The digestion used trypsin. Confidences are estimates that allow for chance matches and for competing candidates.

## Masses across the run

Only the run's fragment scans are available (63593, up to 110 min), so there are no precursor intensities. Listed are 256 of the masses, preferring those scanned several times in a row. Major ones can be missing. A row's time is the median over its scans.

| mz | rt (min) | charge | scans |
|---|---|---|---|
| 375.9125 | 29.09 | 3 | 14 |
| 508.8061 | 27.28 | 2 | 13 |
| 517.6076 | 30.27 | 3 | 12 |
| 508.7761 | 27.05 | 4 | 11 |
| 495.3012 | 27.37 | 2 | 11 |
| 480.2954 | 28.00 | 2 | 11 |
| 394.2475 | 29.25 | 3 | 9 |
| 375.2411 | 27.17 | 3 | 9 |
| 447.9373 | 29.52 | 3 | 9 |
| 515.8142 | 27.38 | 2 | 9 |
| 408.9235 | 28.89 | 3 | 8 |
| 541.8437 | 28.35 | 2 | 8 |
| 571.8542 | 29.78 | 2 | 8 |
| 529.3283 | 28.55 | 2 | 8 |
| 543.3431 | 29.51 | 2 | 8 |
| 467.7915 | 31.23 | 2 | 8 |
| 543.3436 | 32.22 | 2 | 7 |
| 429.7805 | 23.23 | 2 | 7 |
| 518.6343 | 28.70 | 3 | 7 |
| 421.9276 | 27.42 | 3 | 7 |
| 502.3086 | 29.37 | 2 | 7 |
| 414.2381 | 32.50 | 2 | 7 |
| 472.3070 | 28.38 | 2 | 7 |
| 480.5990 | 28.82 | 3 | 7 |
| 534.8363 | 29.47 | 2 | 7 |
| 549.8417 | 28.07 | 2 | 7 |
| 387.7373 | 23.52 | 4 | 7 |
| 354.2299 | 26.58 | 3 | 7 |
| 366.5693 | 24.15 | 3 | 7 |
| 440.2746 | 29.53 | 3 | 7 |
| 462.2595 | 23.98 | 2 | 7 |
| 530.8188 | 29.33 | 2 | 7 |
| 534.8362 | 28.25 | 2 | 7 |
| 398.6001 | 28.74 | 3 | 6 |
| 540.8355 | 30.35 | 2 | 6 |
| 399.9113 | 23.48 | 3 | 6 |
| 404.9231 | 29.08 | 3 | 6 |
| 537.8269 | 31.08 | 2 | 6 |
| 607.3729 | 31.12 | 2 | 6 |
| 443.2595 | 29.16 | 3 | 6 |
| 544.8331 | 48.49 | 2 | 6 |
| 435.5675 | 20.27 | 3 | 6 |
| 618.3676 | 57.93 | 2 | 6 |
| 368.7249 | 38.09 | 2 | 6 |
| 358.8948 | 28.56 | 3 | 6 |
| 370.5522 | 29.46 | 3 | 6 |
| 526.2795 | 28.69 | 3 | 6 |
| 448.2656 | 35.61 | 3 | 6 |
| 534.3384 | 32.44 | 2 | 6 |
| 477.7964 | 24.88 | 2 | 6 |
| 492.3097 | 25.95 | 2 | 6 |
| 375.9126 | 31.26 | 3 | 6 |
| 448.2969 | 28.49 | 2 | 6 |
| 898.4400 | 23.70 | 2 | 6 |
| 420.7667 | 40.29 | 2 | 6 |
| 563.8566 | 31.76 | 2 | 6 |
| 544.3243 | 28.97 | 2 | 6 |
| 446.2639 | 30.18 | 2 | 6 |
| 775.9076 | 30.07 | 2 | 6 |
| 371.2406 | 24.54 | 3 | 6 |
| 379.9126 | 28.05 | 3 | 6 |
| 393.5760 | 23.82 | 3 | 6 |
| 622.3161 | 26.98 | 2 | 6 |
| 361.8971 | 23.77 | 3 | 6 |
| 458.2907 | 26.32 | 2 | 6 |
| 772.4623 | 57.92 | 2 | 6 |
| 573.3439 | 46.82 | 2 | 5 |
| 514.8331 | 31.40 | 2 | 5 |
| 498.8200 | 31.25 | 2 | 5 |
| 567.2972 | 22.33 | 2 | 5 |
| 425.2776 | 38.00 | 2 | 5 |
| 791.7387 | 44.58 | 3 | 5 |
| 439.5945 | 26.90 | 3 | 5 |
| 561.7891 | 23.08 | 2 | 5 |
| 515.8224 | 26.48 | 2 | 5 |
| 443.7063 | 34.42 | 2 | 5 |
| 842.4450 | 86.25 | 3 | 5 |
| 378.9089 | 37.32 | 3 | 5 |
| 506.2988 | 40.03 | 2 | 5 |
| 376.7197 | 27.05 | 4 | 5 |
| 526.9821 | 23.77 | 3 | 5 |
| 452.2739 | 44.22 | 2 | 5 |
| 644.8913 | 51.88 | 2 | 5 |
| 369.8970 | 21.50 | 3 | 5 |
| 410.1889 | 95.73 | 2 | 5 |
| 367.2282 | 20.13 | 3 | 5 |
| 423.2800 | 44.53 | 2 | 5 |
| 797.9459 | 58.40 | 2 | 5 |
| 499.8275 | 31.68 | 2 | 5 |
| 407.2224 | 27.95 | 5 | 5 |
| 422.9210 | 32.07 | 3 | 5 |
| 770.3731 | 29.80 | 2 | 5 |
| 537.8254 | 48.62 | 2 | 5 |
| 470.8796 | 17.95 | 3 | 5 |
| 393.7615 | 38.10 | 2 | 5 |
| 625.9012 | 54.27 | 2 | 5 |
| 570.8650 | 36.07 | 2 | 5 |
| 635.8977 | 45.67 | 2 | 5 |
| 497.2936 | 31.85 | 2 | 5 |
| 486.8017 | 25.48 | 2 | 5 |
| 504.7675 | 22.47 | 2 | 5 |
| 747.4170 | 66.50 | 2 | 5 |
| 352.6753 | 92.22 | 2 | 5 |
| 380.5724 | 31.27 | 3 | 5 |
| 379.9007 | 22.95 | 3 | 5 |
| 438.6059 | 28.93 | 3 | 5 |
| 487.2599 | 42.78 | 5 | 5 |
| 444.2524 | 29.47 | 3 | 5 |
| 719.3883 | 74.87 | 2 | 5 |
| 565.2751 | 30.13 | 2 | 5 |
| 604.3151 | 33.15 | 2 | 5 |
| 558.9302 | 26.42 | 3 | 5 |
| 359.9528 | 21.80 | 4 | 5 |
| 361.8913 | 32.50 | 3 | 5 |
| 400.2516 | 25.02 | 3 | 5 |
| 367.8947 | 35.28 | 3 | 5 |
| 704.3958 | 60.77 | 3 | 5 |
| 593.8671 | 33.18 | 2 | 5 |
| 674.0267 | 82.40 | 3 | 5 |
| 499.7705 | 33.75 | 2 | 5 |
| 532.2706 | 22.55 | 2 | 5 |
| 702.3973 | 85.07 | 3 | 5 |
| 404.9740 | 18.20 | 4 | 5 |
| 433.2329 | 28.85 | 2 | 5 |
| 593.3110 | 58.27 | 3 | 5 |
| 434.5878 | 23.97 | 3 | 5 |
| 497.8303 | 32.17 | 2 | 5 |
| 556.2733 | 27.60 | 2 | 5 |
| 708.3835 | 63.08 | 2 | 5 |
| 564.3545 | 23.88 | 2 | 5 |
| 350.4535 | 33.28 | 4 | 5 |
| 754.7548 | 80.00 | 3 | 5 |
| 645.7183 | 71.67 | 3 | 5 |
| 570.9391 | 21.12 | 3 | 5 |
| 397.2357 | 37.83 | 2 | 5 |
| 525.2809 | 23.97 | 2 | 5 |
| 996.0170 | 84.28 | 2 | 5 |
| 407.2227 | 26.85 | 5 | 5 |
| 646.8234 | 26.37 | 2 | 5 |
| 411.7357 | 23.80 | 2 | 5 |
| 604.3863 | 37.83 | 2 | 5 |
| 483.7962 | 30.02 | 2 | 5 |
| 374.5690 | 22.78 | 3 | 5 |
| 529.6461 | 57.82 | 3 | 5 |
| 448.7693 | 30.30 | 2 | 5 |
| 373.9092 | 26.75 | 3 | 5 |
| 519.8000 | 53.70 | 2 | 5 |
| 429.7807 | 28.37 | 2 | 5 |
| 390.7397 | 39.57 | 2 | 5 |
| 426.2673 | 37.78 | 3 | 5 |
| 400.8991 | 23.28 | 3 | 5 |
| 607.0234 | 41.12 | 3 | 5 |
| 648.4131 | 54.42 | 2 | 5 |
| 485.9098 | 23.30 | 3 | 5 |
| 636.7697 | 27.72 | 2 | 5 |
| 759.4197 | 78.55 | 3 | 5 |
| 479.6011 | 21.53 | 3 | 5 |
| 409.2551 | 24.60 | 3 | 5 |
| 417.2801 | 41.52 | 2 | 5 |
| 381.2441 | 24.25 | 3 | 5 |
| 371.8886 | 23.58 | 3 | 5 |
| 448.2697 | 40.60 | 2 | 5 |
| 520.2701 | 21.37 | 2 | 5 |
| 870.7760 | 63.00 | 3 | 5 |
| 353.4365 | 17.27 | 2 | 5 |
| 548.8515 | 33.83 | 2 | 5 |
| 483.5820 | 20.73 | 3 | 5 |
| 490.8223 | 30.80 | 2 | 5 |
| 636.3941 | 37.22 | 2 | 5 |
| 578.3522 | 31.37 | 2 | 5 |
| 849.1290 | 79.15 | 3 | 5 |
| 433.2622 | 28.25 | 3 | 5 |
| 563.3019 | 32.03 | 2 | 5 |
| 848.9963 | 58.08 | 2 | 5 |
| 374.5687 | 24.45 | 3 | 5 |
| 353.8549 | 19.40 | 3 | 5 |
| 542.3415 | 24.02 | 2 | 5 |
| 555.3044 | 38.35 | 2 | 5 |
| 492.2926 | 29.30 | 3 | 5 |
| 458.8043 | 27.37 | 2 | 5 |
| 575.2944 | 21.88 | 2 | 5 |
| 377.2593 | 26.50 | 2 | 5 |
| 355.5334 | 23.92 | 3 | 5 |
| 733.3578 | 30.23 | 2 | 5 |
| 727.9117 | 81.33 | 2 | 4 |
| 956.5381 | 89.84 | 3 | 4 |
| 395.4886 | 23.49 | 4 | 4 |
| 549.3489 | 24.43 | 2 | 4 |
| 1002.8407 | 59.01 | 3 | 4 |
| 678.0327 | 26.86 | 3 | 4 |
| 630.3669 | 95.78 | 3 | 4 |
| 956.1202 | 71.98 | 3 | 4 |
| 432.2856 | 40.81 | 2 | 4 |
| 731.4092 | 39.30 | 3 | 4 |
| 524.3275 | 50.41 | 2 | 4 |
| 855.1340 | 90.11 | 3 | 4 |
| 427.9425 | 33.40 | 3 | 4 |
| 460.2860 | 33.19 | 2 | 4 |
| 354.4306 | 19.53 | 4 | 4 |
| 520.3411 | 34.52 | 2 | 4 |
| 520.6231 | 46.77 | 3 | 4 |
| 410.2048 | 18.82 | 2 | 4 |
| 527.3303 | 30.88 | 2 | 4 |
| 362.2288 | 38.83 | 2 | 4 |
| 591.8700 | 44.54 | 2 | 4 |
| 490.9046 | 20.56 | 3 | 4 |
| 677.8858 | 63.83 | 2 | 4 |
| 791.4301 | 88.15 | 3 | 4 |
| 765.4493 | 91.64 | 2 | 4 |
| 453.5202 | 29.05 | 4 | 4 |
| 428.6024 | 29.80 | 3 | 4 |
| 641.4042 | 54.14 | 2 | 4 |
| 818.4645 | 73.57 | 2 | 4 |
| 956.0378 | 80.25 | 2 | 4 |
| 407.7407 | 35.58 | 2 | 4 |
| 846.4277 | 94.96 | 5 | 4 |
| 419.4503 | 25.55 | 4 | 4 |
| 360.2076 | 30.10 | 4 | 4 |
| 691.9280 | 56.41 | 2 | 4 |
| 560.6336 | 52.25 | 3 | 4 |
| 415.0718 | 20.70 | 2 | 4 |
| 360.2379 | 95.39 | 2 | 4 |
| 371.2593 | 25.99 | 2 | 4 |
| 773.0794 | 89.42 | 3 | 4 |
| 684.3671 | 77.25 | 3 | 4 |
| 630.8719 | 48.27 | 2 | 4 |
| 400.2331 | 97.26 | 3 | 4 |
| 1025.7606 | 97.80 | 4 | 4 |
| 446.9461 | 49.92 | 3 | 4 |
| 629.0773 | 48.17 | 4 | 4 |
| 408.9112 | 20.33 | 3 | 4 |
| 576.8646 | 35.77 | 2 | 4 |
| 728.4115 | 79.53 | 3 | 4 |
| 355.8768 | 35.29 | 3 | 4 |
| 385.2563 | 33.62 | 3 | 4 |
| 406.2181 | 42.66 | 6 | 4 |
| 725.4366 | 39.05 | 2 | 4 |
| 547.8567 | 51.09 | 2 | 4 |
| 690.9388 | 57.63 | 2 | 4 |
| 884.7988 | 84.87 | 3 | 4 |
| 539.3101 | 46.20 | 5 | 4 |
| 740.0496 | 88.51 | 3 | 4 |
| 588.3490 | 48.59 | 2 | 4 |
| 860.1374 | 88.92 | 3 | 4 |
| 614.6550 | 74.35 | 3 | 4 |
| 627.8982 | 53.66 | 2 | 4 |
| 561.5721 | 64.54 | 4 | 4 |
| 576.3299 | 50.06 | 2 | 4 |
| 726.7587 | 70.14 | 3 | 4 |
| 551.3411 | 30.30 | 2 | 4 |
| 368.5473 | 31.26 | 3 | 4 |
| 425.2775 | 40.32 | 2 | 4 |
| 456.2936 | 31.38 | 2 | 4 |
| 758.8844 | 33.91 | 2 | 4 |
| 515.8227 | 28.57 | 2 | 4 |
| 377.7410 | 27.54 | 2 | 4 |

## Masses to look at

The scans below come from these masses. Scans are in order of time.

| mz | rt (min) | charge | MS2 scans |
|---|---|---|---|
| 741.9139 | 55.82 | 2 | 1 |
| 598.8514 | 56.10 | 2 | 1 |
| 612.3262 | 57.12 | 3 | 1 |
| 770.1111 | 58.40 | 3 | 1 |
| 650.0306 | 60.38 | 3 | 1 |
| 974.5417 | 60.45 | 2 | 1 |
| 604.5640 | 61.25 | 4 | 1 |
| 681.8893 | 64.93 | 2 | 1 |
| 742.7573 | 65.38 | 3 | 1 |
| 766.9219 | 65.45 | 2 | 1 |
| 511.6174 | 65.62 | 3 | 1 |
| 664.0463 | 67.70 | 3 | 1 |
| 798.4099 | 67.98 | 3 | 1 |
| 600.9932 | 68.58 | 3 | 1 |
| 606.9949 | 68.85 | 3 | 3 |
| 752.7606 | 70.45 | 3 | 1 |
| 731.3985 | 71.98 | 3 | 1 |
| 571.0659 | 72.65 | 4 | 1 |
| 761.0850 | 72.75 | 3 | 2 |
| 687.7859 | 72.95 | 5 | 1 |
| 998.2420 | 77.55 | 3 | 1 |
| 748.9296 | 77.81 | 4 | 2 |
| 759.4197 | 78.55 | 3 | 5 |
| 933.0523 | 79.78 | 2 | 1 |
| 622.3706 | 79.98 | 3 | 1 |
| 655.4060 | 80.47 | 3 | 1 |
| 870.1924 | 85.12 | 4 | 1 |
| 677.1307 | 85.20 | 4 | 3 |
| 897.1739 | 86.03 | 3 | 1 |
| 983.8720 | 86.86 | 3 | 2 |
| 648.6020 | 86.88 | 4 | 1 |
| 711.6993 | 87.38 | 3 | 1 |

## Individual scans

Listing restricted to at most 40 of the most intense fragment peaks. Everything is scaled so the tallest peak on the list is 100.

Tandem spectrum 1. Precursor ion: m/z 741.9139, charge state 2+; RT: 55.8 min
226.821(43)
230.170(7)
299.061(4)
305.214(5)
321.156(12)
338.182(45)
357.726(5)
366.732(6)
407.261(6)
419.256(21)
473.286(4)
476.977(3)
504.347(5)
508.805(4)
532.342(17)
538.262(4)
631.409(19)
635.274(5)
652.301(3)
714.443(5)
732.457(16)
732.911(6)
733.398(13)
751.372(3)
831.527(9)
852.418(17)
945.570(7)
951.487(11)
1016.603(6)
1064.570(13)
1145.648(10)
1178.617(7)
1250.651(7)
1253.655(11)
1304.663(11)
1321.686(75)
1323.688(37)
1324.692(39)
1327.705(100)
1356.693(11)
Possible sequences:
#1 (tmtpro)-NLVTVNAEYR	0.99
Fragment matches:
y2: 338.182
y4: 538.262
y5: 652.301
y6: 751.372
y7: 852.418
y8: 951.487
y9: 1064.570
b1: 419.256
b2: 532.342
b3: 631.409
b4: 732.457
b5: 831.527
b6: 945.570
b7: 1016.603
b8: 1145.648
y2-NH3: 321.156
y5-NH3: 635.274
b4-H2O: 714.443
a2: 504.347
precursor-H2O 2+: 732.911
precursor-NH3 2+: 733.398
whole tag: 305.214

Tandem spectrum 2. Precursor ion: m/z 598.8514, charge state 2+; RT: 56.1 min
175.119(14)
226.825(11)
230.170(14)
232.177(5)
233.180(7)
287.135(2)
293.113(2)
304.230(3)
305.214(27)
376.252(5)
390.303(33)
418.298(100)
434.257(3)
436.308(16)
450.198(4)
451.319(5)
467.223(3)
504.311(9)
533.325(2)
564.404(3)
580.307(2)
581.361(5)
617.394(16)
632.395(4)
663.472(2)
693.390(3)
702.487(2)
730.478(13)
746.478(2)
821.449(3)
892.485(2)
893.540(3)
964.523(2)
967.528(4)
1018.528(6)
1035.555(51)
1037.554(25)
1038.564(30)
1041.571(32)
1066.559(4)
Possible sequences:
#1 (tmtpro)-AQLLYER	0.99
Fragment matches:
y1: 175.119
y3: 467.223
y4: 580.307
y5: 693.390
y6: 821.449
b1: 376.252
b2: 504.311
b3: 617.394
b4: 730.478
b5: 893.540
y2-NH3: 287.135
y3-NH3: 450.198
a4: 702.487
whole tag: 305.214

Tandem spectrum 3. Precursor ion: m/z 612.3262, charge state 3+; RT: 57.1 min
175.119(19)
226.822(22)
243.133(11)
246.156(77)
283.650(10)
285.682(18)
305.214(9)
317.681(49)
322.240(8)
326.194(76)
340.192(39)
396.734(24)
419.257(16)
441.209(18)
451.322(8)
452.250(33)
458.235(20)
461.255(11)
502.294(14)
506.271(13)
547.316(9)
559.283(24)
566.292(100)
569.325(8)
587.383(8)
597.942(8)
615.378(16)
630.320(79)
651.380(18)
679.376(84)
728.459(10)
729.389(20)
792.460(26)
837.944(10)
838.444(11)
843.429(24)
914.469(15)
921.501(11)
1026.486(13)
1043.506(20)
Possible sequences:
#1 (tmtpro)-M(ox)NIIEANVATPDAR	0.99
Fragment matches:
y1: 175.119
y2: 246.156
y4: 458.235
y5: 559.283
y6: 630.320
y7: 729.389
y8: 843.429
y9: 914.469
y10: 1043.506
b1: 452.250
b2: 566.292
b3: 679.376
b4: 792.460
b5: 921.501
y4-NH3: 441.209
y10-NH3: 1026.486
b2-CH4SO: 502.294
b3-CH4SO: 615.378
b4-CH4SO: 728.459
a3: 651.380
int. IE: 243.133
whole tag: 305.214

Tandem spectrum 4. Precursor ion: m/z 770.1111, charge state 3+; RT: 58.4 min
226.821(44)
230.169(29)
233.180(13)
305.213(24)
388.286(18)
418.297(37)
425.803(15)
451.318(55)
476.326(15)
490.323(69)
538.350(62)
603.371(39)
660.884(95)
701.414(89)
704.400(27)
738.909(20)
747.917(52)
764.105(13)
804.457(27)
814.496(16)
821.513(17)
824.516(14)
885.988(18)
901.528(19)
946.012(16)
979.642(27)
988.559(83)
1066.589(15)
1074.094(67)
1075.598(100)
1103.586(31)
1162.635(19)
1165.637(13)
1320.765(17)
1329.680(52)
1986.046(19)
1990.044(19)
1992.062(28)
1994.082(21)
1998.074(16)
Possible sequences: no confident match

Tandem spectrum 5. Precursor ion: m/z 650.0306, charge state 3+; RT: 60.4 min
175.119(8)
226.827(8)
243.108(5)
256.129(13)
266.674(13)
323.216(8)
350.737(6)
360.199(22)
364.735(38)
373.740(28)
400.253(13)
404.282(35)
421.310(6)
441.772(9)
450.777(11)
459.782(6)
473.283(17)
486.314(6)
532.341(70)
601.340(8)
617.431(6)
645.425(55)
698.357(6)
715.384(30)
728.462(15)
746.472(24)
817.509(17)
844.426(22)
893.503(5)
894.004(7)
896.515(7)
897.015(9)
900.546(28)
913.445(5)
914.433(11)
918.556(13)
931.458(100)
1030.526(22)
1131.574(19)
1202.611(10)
Possible sequences:
#1 (tmtpro)-VQLTATVSENQLGQR	0.99
Fragment matches:
y1: 175.119
y3: 360.199
y4: 473.283
y5: 601.340
y6: 715.384
y7: 844.426
y8: 931.458
y9: 1030.526
y10: 1131.574
y11: 1202.611
b1: 404.282
b2: 532.341
b3: 645.425
b4: 746.472
b5: 817.509
b6: 918.556
y6-NH3: 698.357
y8-H2O: 913.445
y8-NH3: 914.433
b4-H2O: 728.462
b6-H2O: 900.546
a3: 617.431
int. NQ: 243.108

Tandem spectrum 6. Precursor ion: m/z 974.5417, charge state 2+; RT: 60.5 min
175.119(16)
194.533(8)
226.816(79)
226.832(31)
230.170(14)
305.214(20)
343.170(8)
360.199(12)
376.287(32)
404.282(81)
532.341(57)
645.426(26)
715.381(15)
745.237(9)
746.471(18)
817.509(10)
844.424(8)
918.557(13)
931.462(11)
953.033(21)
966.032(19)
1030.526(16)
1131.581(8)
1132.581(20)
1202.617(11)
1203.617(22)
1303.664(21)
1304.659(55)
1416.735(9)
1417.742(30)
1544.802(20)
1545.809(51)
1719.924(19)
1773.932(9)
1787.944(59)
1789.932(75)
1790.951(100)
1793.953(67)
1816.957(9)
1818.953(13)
Same neutral mass as scan 5, in a different charge state and at about the same time. Shared peaks include scan 5's y1, y3, y6, y7, y8, y9, y10 and y11.
Possible sequences:
#1 (tmtpro)-VQLTATVSENQLGQR	0.99
Fragment matches:
y1: 175.119
y3: 360.199
y6: 715.381
y7: 844.424
y8: 931.462
y9: 1030.526
y10: 1131.581
y11: 1202.617
y12: 1303.664
y13: 1416.735
y14: 1544.802
b1: 404.282
b2: 532.341
b3: 645.426
b4: 746.471
b5: 817.509
b6: 918.557
y3-NH3: 343.170
a1: 376.287
precursor-NH3 2+: 966.032
whole tag: 305.214

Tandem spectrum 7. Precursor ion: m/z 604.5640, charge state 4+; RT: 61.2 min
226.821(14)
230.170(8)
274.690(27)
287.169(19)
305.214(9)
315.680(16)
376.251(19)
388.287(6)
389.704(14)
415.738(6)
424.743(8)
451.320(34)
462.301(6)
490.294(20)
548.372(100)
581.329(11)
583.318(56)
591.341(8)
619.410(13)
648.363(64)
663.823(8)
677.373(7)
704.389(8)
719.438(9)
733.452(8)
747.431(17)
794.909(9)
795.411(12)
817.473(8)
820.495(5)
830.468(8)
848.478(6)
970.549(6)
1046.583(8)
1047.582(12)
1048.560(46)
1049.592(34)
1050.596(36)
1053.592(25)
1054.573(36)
Possible sequences: unidentified

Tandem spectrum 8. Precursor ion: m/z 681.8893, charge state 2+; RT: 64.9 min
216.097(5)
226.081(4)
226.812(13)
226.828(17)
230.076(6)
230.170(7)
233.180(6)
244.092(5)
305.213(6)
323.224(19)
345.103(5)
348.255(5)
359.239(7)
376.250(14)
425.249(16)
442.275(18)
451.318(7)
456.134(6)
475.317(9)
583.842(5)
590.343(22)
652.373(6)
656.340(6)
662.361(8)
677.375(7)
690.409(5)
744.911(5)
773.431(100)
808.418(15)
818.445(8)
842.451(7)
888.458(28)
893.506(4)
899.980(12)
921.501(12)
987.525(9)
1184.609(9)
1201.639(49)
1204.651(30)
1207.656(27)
Possible sequences:
#1 (tmtpro)-AVDSMIPIGR	0.99
Fragment matches:
y4: 442.275
y7: 773.431
y8: 888.458
y9: 987.525
b1: 376.250
b2: 475.317
b3: 590.343
b4: 677.375
b5: 808.418
b6: 921.501
y4-NH3: 425.249
a1: 348.255
a6: 893.506
whole tag: 305.213

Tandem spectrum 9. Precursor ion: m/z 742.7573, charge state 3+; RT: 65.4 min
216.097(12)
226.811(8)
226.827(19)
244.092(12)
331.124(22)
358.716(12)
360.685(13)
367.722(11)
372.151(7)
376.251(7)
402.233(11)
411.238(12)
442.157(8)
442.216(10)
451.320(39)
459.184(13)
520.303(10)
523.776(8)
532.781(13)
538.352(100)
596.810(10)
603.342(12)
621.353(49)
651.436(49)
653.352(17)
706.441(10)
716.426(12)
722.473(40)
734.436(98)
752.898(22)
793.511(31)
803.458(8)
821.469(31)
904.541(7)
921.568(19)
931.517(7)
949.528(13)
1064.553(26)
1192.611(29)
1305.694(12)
Possible sequences:
#1 (tmtpro)-AGSTISQDQIQAAISK(tmtpro)	0.99
Fragment matches:
y1: 451.320
y2: 538.352
y3: 651.436
y4: 722.473
y5: 793.511
y6: 921.568
y12 2+: 803.458
b1: 376.251
b3: 520.303
b4: 621.353
b5: 734.436
b6: 821.469
b7: 949.528
b8: 1064.553
b9: 1192.611
b10: 1305.694
y6-NH3: 904.541
b4-H2O: 603.342
b5-H2O: 716.426
b7-H2O: 931.517
a5: 706.441
int. SQ: 216.097
int. QD: 244.092
int. SQD: 331.124
int. QDQ: 372.151
int. SQDQ: 459.184

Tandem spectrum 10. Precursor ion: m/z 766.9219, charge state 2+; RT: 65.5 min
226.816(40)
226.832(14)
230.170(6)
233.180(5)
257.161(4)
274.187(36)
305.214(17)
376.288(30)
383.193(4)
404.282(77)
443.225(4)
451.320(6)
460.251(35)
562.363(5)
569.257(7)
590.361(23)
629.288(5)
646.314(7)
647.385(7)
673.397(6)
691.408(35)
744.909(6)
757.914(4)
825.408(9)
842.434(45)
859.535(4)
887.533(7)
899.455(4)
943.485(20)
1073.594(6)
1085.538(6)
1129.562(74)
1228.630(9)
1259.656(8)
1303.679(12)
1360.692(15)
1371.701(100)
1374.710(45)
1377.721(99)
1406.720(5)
Possible sequences:
#1 (tmtpro)-VWTPVGEGEVR	0.99
Fragment matches:
y2: 274.187
y4: 460.251
y6: 646.314
y8: 842.434
y9: 943.485
y10: 1129.562
b1: 404.282
b2: 590.361
b3: 691.408
b5: 887.533
b7: 1073.594
b9: 1259.656
y2-NH3: 257.161
y4-NH3: 443.225
y6-NH3: 629.288
y8-NH3: 825.408
b3-H2O: 673.397
a1: 376.288
a2: 562.363
a5: 859.535
precursor-H2O 2+: 757.914
int. PVGE: 383.193
int. PVGEGE: 569.257
whole tag: 305.214

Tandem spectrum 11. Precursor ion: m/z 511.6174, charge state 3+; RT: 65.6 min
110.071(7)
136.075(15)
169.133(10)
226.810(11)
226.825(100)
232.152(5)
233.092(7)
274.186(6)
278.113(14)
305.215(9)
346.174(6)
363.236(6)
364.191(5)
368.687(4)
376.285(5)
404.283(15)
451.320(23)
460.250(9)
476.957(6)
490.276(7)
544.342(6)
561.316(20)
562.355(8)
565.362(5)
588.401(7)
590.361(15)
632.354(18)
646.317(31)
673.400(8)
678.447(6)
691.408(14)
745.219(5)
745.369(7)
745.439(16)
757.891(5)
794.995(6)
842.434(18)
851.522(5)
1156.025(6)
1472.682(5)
Same neutral mass as scan 10, at another charge and at about the same time. Recurring here: scan 10's b1, b2, b3, y2, y4, y6 and y8.
Possible sequences:
#1 (tmtpro)-VWTPVGEGEVR	0.99
Fragment matches:
y2: 274.186
y4: 460.250
y6: 646.317
y8: 842.434
b1: 404.283
b2: 590.361
b3: 691.408
y7-H2O 2+: 364.191
b3-H2O: 673.400
a1: 376.285
whole tag: 305.215

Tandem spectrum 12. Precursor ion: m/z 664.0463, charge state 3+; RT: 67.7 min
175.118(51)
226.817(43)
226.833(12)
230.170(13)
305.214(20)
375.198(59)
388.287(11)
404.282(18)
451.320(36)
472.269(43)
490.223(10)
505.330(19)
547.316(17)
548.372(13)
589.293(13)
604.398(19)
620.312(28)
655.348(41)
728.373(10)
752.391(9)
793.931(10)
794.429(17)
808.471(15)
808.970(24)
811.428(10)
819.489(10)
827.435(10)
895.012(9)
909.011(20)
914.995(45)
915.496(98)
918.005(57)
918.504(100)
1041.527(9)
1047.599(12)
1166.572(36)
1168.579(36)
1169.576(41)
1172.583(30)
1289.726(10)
Possible sequences:
#1 (tmtpro)-VTVQSLDVVRVDAER	0.99
Fragment matches:
y1: 175.118
y3: 375.198
y4: 490.223
y5: 589.293
y8 2+: 472.269
y14 2+: 793.931
b1: 404.282
b2: 505.330
b3: 604.398
b5: 819.489
b7: 1047.599
b12 2+: 808.471
y6-NH3: 728.373
y7-NH3: 827.435
y9-NH3: 1041.527
whole tag: 305.214
y14 2+ M+1: 794.429
b12 2+ M+1: 808.970

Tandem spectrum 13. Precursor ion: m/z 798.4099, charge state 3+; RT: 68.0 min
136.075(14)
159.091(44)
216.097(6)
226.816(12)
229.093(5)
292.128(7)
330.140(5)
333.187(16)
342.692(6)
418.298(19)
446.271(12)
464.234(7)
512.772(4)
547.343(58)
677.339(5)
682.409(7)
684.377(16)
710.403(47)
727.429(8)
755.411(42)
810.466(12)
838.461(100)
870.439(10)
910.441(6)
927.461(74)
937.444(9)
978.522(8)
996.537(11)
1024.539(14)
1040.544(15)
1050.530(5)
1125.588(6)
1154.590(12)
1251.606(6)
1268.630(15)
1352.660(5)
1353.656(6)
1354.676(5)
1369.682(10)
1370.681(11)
Possible sequences:
#1 (tmtpro)-LEYQWTNNIGDAHTIGTR	0.99
Fragment matches:
y3: 333.187
y4: 446.271
y6: 684.377
y6 2+: 342.692
y7: 755.411
y8: 870.439
y9: 927.461
y9 2+: 464.234
y10: 1040.544
y11: 1154.590
y12: 1268.630
y13: 1369.682
b1: 418.298
b2: 547.343
b3: 710.403
b4: 838.461
b5: 1024.539
b6: 1125.588
y9-NH3: 910.441
y12-NH3: 1251.606
y13-NH3: 1352.660
b16-H2O 2+: 1050.530
a3: 682.409
a4: 810.466
int. TN: 216.097
int. NN: 229.093
int. YQ: 292.128
int. TNN: 330.140
Imm-Y: 136.075
Imm-W: 159.091
y13-NH3 M+1: 1353.656
y13 M+1: 1370.681

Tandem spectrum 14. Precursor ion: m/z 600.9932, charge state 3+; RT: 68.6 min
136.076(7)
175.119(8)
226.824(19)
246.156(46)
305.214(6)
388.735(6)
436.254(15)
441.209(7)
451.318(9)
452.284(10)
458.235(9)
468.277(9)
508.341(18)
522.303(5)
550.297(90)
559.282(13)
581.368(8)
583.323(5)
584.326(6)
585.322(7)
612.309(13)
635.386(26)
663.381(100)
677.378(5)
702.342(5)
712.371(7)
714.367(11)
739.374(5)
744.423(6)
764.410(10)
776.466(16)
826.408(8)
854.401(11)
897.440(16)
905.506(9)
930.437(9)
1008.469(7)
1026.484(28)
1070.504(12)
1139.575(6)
Possible sequences:
#1 (tmtpro)-MNIIE(-h2o)ANVATPDAR	0.35
#2 (tmtpro)-MNIIEANVAT(-h2o)PDAR	0.25
Fragment matches for the leading candidate:
y1: 175.119
y2: 246.156
y4: 458.235
y5: 559.282
b1: 436.254
b2: 550.297
b3: 663.381
b4: 776.466
y4-NH3: 441.209
y6-H2O: 612.309
y8-NH3: 826.408
y9-NH3: 897.440
y10-NH3: 1008.469
a2: 522.303
a3: 635.386
whole tag: 305.214

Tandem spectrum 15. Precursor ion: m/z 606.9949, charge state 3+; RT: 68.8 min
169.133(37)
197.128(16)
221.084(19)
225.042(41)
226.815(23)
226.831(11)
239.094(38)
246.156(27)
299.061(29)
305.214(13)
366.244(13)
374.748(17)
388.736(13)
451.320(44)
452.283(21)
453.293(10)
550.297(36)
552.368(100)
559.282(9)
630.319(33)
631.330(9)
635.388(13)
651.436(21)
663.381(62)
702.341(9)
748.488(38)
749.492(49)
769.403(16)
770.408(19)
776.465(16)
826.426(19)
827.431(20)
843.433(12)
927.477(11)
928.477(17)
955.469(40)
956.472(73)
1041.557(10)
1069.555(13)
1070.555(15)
Against scan 3, this peptide measures about 15.99 Da lighter. The peaks in common include scan 3's y2, y5, y6 and y8. Shifted by that mass: that scan's b2 to 550.297, b3 to 663.381, b4 to 776.465.
Possible sequences:
#1 (tmtpro)-MNIIEANVATPDAR	0.99
Fragment matches:
y2: 246.156
y5: 559.282
y6: 630.319
y8: 843.433
b2: 550.297
b3: 663.381
b4: 776.465
a3: 635.388
whole tag: 305.214

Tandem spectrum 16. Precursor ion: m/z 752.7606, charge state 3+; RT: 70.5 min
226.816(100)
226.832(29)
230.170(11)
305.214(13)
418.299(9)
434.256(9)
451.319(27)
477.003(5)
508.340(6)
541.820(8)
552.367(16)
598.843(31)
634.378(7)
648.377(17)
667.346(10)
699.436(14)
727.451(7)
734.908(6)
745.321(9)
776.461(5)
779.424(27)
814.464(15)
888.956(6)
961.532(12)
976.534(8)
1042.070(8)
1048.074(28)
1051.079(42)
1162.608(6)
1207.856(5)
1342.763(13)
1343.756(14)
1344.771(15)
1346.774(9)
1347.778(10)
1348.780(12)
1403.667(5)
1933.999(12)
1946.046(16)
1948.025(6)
Possible sequences:
#1 (tmtpro)-SK(tmtpro)EENVFDFTK(tmtpro)	0.99
Fragment matches:
y1: 451.319
y2: 552.367
y3: 699.436
y4: 814.464
y5: 961.532
b4 2+: 541.820
b5 2+: 598.843
b6 2+: 648.377
b8 2+: 779.424
whole tag: 305.214

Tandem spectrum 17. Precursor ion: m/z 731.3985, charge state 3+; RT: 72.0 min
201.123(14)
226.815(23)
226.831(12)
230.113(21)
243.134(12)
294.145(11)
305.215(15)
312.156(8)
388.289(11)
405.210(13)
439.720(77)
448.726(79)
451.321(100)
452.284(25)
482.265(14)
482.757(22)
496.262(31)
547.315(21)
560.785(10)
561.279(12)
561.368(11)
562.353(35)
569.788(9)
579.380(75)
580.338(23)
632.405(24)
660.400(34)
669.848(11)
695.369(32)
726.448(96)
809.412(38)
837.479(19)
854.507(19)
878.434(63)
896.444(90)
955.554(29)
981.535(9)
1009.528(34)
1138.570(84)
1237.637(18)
Possible sequences:
#1 (tmtpro)-FQDNSLEVTQFQK(tmtpro)	0.99
Fragment matches:
y1: 451.321
y2: 579.380
y3: 726.448
y4: 854.507
y5: 955.554
b1: 452.284
b2: 580.338
b3: 695.369
b4: 809.412
b5: 896.444
b6: 1009.528
b7: 1138.570
b8: 1237.637
y2-H2O: 561.368
y2-NH3: 562.353
y4-NH3: 837.479
b5-H2O: 878.434
a6: 981.535
int. SL: 201.123
int. TQ: 230.113
int. LE: 243.134
whole tag: 305.215

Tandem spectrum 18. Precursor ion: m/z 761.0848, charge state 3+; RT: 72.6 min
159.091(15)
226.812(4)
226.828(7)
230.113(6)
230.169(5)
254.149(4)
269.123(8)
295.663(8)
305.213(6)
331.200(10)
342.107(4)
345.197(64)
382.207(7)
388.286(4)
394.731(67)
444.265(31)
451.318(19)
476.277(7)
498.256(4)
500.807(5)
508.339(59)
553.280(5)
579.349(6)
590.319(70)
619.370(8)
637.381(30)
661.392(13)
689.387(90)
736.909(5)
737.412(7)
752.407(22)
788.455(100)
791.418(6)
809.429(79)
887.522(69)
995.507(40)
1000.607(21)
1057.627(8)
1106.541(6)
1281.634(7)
Possible sequences:
#1 (tmtpro)-GNNVVVLGTQWGDEGK(tmtpro)	0.99
Fragment matches:
y1: 451.318
y2: 508.339
y3: 637.381
y4: 752.407
y5: 809.429
y6: 995.507
y6 2+: 498.256
y9: 1281.634
b2: 476.277
b3: 590.319
b4: 689.387
b5: 788.455
b6: 887.522
b7: 1000.607
b8: 1057.627
y3-H2O: 619.370
y5-H2O: 791.418
y7-NH3: 1106.541
y7-H2O 2+: 553.280
a4: 661.392
int. TQ: 230.113
Imm-W: 159.091
whole tag: 305.213

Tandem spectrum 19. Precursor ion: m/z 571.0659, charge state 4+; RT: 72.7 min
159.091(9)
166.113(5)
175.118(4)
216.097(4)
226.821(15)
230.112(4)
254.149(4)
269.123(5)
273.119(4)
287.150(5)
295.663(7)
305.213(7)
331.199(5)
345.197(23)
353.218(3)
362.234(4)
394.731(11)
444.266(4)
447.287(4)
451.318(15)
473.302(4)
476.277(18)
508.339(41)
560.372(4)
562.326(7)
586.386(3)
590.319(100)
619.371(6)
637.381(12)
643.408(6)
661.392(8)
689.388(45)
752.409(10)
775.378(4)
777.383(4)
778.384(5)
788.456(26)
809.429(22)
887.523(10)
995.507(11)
Same neutral mass as scan 18, in a different charge state and at about the same time. Shared peaks include scan 18's b5, b6, y1, y2, y3, y4, y5 and y6.
Possible sequences:
#1 (tmtpro)-GNNVVVLGTQWGDEGK(tmtpro)	0.99
Fragment matches:
y1: 451.318
y2: 508.339
y3: 637.381
y4: 752.409
y5: 809.429
y6: 995.507
b1: 362.234
b2: 476.277
b3: 590.319
b4: 689.388
b5: 788.456
b6: 887.523
y3-H2O: 619.371
a3: 562.326
a4: 661.392
int. TQ: 230.112
Imm-W: 159.091
whole tag: 305.213

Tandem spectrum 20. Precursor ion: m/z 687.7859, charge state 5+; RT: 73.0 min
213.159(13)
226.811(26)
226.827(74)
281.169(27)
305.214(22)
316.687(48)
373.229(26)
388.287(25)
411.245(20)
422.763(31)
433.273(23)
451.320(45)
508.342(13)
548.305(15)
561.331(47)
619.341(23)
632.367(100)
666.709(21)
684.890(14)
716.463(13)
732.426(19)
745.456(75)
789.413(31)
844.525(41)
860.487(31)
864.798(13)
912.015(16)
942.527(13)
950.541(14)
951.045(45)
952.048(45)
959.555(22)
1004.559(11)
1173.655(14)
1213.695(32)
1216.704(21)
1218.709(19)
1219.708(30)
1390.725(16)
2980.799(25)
Possible sequences:
#1 (tmtpro)-QQALVLINEDNAK(tmtpro)SEDVVQLAHHVR	0.99
Fragment matches:
y3: 411.245
y4: 548.305
y5: 619.341
y6: 732.426
y7: 860.487
y8: 959.555
y10: 1173.655
b1: 433.273
b2: 561.331
b3: 632.367
b4: 745.456
b5: 844.525
y8-NH3: 942.527
whole tag: 305.214

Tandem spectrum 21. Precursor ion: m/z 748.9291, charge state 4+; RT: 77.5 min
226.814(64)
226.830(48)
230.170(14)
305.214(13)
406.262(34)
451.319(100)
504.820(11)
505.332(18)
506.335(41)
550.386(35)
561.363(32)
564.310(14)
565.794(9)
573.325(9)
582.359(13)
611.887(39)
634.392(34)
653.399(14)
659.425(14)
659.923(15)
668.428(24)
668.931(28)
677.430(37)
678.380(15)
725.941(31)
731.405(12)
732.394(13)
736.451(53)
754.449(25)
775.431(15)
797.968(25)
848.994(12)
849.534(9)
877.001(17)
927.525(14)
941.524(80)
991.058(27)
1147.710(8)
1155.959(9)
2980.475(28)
Possible sequences:
#1 (tmtpro)-K(tmtpro)GDVITLDGSTGEVYLGEVK(tmtpro)	0.99
Fragment matches:
y1: 451.319
y2: 550.386
y4: 736.451
y5: 849.534
b4 2+: 504.820
b5 2+: 561.363
b6 2+: 611.887
b7 2+: 668.428
b8 2+: 725.941
b9 2+: 754.449
b10 2+: 797.968
b12 2+: 877.001
b13 2+: 941.524
b14 2+: 991.058
b7-H2O 2+: 659.425
whole tag: 305.214
b7-H2O 2+ M+1: 659.923
b7 2+ M+1: 668.931

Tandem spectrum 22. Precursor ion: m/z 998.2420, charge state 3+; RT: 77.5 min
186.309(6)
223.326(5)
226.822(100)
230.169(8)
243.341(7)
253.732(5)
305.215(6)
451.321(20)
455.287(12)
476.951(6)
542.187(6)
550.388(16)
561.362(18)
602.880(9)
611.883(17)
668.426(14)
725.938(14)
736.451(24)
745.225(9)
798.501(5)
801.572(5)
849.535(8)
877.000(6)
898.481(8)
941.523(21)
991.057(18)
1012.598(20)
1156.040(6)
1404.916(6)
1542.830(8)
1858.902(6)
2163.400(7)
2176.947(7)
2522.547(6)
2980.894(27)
The same neutral mass as scan 21, in a different charge state and at about the same time. Recurring here: that scan's b8 2+, b12 2+, b13 2+, b14 2+, y1, y2, y4 and y5.
Possible sequences:
#1 (tmtpro)-K(tmtpro)GDVITLDGSTGEVYLGEVK(tmtpro)	0.99
Fragment matches:
y1: 451.321
y2: 550.388
y4: 736.451
y5: 849.535
y6: 1012.598
y12: 1542.830
b3 2+: 455.287
b5 2+: 561.362
b6 2+: 611.883
b7 2+: 668.426
b8 2+: 725.938
b12 2+: 877.000
b13 2+: 941.523
b14 2+: 991.057
b6-H2O 2+: 602.880
whole tag: 305.215

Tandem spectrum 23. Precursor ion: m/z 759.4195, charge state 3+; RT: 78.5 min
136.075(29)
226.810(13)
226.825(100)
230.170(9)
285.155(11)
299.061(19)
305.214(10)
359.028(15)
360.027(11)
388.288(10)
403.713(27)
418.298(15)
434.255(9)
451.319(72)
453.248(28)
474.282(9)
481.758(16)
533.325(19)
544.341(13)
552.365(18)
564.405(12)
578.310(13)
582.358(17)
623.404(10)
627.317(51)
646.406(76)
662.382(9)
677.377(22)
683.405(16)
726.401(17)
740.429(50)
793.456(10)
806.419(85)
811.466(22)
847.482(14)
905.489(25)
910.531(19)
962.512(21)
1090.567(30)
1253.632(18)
Possible sequences:
#1 (tmtpro)-DGTVEVGQYIVAGTMK(tmtpro)	0.99
Fragment matches:
y1: 451.319
y2: 582.358
y3: 683.405
y4: 740.429
y5: 811.466
y6: 910.531
b3: 578.310
b4: 677.377
b5: 806.419
b6: 905.489
b7: 962.512
b8: 1090.567
b9: 1253.632
y5-H2O: 793.456
int. VGQ: 285.155
Imm-Y: 136.075
whole tag: 305.214

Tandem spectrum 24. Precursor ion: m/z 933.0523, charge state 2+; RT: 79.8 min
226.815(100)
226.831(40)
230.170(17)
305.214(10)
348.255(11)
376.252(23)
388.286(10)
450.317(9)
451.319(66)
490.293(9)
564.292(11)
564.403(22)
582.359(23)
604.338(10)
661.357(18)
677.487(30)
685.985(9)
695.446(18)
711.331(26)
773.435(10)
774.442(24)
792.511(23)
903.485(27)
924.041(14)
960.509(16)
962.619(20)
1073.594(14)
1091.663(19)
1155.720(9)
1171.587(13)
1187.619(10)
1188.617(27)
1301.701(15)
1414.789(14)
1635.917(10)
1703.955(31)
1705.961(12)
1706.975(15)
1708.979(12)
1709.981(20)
Possible sequences:
#1 (tmtpro)-ANNGIEGIDLLK(tmtpro)	0.99
Fragment matches:
y1: 451.319
y2: 564.403
y3: 677.487
y4: 792.511
y6: 962.619
y7: 1091.663
b1: 376.252
b2: 490.293
b3: 604.338
b4: 661.357
b5: 774.442
b6: 903.485
b7: 960.509
b8: 1073.594
b9: 1188.617
b10: 1301.701
b11: 1414.789
b9-NH3: 1171.587
a1: 348.255
precursor-H2O 2+: 924.041
whole tag: 305.214

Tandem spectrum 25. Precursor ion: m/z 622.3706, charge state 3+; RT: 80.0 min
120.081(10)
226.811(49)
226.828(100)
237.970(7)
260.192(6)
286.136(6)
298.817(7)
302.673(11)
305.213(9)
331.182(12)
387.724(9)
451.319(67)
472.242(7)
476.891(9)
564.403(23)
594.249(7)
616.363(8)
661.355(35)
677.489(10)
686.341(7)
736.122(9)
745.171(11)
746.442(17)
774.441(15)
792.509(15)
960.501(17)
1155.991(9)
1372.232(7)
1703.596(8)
Same neutral mass as scan 24, in a different charge state and at about the same time. Recurring here: scan 24's b4, b5, b7, y1, y2, y3 and y4.
Possible sequences:
#1 (tmtpro)-ANNGIEGIDLLK(tmtpro)	0.99
Fragment matches:
y1: 451.319
y2: 564.403
y3: 677.489
y4: 792.509
b4: 661.355
b5: 774.441
b7: 960.501
a5: 746.442
precursor-H2O 3+: 616.363
int. GID: 286.136
whole tag: 305.213

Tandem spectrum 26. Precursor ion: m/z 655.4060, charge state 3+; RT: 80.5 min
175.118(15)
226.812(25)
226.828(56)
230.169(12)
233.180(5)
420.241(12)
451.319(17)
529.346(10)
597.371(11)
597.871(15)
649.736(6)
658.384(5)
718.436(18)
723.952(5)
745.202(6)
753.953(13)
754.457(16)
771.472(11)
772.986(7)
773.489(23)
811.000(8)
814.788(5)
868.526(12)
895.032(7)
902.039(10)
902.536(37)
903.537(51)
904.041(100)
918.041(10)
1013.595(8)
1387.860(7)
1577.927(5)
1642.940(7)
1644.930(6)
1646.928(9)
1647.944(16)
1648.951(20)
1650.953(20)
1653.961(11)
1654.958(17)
Possible sequences:
#1 (tmtpro)-DVK(tmtpro)IEIEAIAVR	0.80
#2 (tmtpro)-DVK(tmtpro)LEIEAIAVR	0.15
Fragment matches for the leading candidate:
y1: 175.118
y5: 529.346
y6: 658.384
y7: 771.472
y9: 1013.595
y11 2+: 772.986
b1: 420.241
b5 2+: 597.371
b7 2+: 718.436
b8 2+: 753.953
precursor-NH3 3+: 649.736
b5 2+ M+1: 597.871
b8 2+ M+1: 754.457

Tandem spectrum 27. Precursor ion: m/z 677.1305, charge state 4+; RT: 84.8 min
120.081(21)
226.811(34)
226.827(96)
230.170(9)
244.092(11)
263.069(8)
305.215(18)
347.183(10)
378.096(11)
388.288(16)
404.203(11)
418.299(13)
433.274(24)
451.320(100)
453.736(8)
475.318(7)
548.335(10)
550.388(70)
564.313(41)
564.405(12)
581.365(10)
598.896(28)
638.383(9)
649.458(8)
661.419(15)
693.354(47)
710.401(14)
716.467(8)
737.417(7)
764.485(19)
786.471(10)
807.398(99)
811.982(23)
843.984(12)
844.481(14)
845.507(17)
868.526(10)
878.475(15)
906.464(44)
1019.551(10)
Possible sequences:
#1 (tmtpro)-GAMENVIDM(ox)DLK(tmtpro)DVVK(tmtpro)	0.99
Fragment matches:
y1: 451.320
y2: 550.388
y3: 649.458
y4: 764.485
y5 2+: 598.896
y8 2+: 786.471
y9 2+: 843.984
b2: 433.274
b3: 564.313
b4: 693.354
b5: 807.398
b6: 906.464
b7: 1019.551
y9-CH4SO 2+: 811.982
a6: 878.475
int. EN: 244.092
int. DM(ox): 263.069
int. DM(ox)D: 378.096
int. K(tmtpro)D: 548.335
int. DLK(tmtpro): 661.419
whole tag: 305.215
y9 2+ M+1: 844.481

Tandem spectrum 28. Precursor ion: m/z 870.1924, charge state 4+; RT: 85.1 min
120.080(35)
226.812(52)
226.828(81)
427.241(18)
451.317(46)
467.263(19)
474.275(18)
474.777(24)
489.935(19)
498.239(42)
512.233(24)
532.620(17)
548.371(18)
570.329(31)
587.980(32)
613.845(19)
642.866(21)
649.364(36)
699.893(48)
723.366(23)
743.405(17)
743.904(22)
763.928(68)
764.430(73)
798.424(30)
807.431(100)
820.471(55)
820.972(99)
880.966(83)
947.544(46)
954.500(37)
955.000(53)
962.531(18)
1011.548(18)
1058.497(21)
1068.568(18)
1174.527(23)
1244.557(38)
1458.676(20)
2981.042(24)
Possible sequences:
#1 (tmtpro)-TADK(tmtpro)DSATSQFFINVADNAFLDHGQ(deam)R	0.80
Fragment matches:
y4: 498.239
y9: 1058.497
y11: 1244.557
b5 2+: 570.329
b6 2+: 613.845
b7 2+: 649.364
b8 2+: 699.893
b9 2+: 743.405
b10 2+: 807.431
b11 2+: 880.966
b12 2+: 954.500
b10-H2O 2+: 798.424
Imm-F: 120.080
b9 2+ M+1: 743.904
b12 2+ M+1: 955.000

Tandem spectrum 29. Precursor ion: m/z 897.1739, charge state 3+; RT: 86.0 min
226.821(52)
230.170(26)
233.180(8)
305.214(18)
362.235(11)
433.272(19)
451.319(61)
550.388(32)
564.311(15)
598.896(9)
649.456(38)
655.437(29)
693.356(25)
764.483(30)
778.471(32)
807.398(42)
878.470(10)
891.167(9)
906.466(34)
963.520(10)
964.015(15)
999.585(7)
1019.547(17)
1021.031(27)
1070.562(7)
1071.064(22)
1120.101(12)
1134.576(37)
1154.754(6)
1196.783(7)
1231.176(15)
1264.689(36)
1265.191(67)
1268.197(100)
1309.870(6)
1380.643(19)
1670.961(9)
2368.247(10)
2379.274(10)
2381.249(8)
Against scan 27, the neutral mass is about 15.99 Da lighter. The peaks in common include scan 27's b5, b6, b7, y1, y2, y3, y4 and y5 2+. Shifted by that mass, divided by the ion's charge: that scan's y8 2+ to 778.471.
Possible sequences:
#1 (tmtpro)-GAMENVIDMDLK(tmtpro)DVVK(tmtpro)	0.99
Fragment matches:
y1: 451.319
y2: 550.388
y3: 649.456
y4: 764.483
y5: 1196.783
y5 2+: 598.896
y6: 1309.870
y6 2+: 655.437
y8 2+: 778.471
y9: 1670.961
b1: 362.235
b2: 433.272
b3: 564.311
b4: 693.356
b5: 807.398
b6: 906.466
b7: 1019.547
b8: 1134.576
b10: 1380.643
b12 2+: 963.520
b13 2+: 1021.031
b14 2+: 1070.562
b15 2+: 1120.101
a6: 878.470
precursor-H2O 3+: 891.167
whole tag: 305.214
b12 2+ M+1: 964.015

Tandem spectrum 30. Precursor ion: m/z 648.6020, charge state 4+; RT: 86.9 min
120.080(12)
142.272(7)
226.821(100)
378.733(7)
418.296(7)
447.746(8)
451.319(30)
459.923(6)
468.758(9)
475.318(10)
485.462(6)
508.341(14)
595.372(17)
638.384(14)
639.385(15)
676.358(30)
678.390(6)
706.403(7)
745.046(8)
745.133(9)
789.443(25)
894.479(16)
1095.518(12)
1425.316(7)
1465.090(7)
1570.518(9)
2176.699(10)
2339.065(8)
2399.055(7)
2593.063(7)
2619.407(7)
Possible sequences:
#1 (tmtpro)-AGENIFADSLLVYPDSSGK(tmtpro)	0.90
Fragment matches:
y1: 451.319
y2: 508.341
y3: 595.372
y6: 894.479
y6 2+: 447.746
b4: 676.358
b5: 789.443
Imm-F: 120.080

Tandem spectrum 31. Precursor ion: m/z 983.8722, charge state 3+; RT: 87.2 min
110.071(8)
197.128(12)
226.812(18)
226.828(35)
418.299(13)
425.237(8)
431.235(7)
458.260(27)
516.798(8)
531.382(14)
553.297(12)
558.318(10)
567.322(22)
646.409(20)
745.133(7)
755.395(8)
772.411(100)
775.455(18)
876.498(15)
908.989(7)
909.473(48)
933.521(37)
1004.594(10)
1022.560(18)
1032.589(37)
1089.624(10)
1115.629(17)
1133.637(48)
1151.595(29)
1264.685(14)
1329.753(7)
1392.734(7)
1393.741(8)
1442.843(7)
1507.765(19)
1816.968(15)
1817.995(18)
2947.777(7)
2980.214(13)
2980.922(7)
Possible sequences:
#1 (tmtpro)-LIDETGVTPVINQIELHPLMQQR with an M+1 precursor	0.90
Fragment matches:
y3: 431.235
y6: 772.411
y7: 909.473
y8: 1022.560
y9: 1151.595
y10: 1264.685
y11: 1392.734
b1: 418.299
b2: 531.382
b3: 646.409
b4: 775.455
b5: 876.498
b6: 933.521
b7: 1032.589
b8: 1133.637
b10: 1329.753
b11: 1442.843
y6-NH3: 755.395
b8-H2O: 1115.629
a7: 1004.594
int. PV: 197.128
Imm-H: 110.071
y11 M+1: 1393.741

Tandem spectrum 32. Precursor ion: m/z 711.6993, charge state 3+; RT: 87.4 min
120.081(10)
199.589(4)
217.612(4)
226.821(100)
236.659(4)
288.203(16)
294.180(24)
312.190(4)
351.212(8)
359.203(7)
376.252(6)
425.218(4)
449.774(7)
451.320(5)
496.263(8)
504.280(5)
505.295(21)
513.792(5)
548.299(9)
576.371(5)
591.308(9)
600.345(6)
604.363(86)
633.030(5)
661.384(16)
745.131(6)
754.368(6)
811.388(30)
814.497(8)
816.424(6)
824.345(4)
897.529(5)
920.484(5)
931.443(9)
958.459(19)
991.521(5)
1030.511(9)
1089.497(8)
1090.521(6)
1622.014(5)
Possible sequences:
#1 (tmtpro)-AEVPLTEMFGYSTDLR	0.99
Fragment matches:
y2: 288.203
y4: 504.280
y5: 591.308
y6: 754.368
y7: 811.388
y8: 958.459
y9: 1089.497
b1: 376.252
b2: 505.295
b3: 604.363
b5: 814.497
b6-H2O: 897.529
a3: 576.371
int. PLT-H2O: 294.180
int. PLT: 312.190
Imm-F: 120.081

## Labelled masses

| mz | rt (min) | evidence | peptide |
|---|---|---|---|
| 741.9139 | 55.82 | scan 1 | (tmtpro)-NLVTVNAEYR |
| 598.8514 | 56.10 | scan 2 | (tmtpro)-AQLLYER |
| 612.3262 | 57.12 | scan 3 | (tmtpro)-M(ox)NIIEANVATPDAR |
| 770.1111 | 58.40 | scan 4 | unlabelled |
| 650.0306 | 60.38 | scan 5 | (tmtpro)-VQLTATVSENQLGQR |
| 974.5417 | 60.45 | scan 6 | (tmtpro)-VQLTATVSENQLGQR |
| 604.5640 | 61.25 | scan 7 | unlabelled |
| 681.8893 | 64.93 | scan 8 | (tmtpro)-AVDSMIPIGR |
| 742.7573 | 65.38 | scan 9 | (tmtpro)-AGSTISQDQIQAAISK(tmtpro) |
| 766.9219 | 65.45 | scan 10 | (tmtpro)-VWTPVGEGEVR |
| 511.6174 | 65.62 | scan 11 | (tmtpro)-VWTPVGEGEVR |
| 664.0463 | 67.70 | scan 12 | (tmtpro)-VTVQSLDVVRVDAER |
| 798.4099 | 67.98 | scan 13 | (tmtpro)-LEYQWTNNIGDAHTIGTR |
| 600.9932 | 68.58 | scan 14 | (tmtpro)-MNIIE(-h2o)ANVATPDAR (only a guess) |
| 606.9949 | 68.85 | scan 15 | (tmtpro)-MNIIEANVATPDAR |
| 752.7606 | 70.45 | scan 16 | (tmtpro)-SK(tmtpro)EENVFDFTK(tmtpro) |
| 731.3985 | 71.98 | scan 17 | (tmtpro)-FQDNSLEVTQFQK(tmtpro) |
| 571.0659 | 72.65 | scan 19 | (tmtpro)-GNNVVVLGTQWGDEGK(tmtpro) |
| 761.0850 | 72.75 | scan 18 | (tmtpro)-GNNVVVLGTQWGDEGK(tmtpro) |
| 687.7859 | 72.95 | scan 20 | (tmtpro)-QQALVLINEDNAK(tmtpro)SEDVVQLAHHVR |
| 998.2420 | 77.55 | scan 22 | (tmtpro)-K(tmtpro)GDVITLDGSTGEVYLGEVK(tmtpro) |
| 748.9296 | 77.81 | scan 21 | (tmtpro)-K(tmtpro)GDVITLDGSTGEVYLGEVK(tmtpro) |
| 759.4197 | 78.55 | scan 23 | (tmtpro)-DGTVEVGQYIVAGTMK(tmtpro) |
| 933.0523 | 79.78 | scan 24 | (tmtpro)-ANNGIEGIDLLK(tmtpro) |
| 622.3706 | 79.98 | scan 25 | (tmtpro)-ANNGIEGIDLLK(tmtpro) |
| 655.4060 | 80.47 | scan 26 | (tmtpro)-DVK(tmtpro)IEIEAIAVR (I or L uncertain) |
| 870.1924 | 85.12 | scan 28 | (tmtpro)-TADK(tmtpro)DSATSQFFINVADNAFLDHGQ(deam)R (uncertain) |
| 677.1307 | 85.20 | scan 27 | (tmtpro)-GAMENVIDM(ox)DLK(tmtpro)DVVK(tmtpro) |
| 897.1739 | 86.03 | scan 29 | (tmtpro)-GAMENVIDMDLK(tmtpro)DVVK(tmtpro) |
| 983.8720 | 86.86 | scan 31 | (tmtpro)-LIDETGVTPVINQIELHPLMQQR with an M+1 precursor |
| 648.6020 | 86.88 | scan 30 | (tmtpro)-AGENIFADSLLVYPDSSGK(tmtpro) |
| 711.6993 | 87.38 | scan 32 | (tmtpro)-AEVPLTEMFGYSTDLR |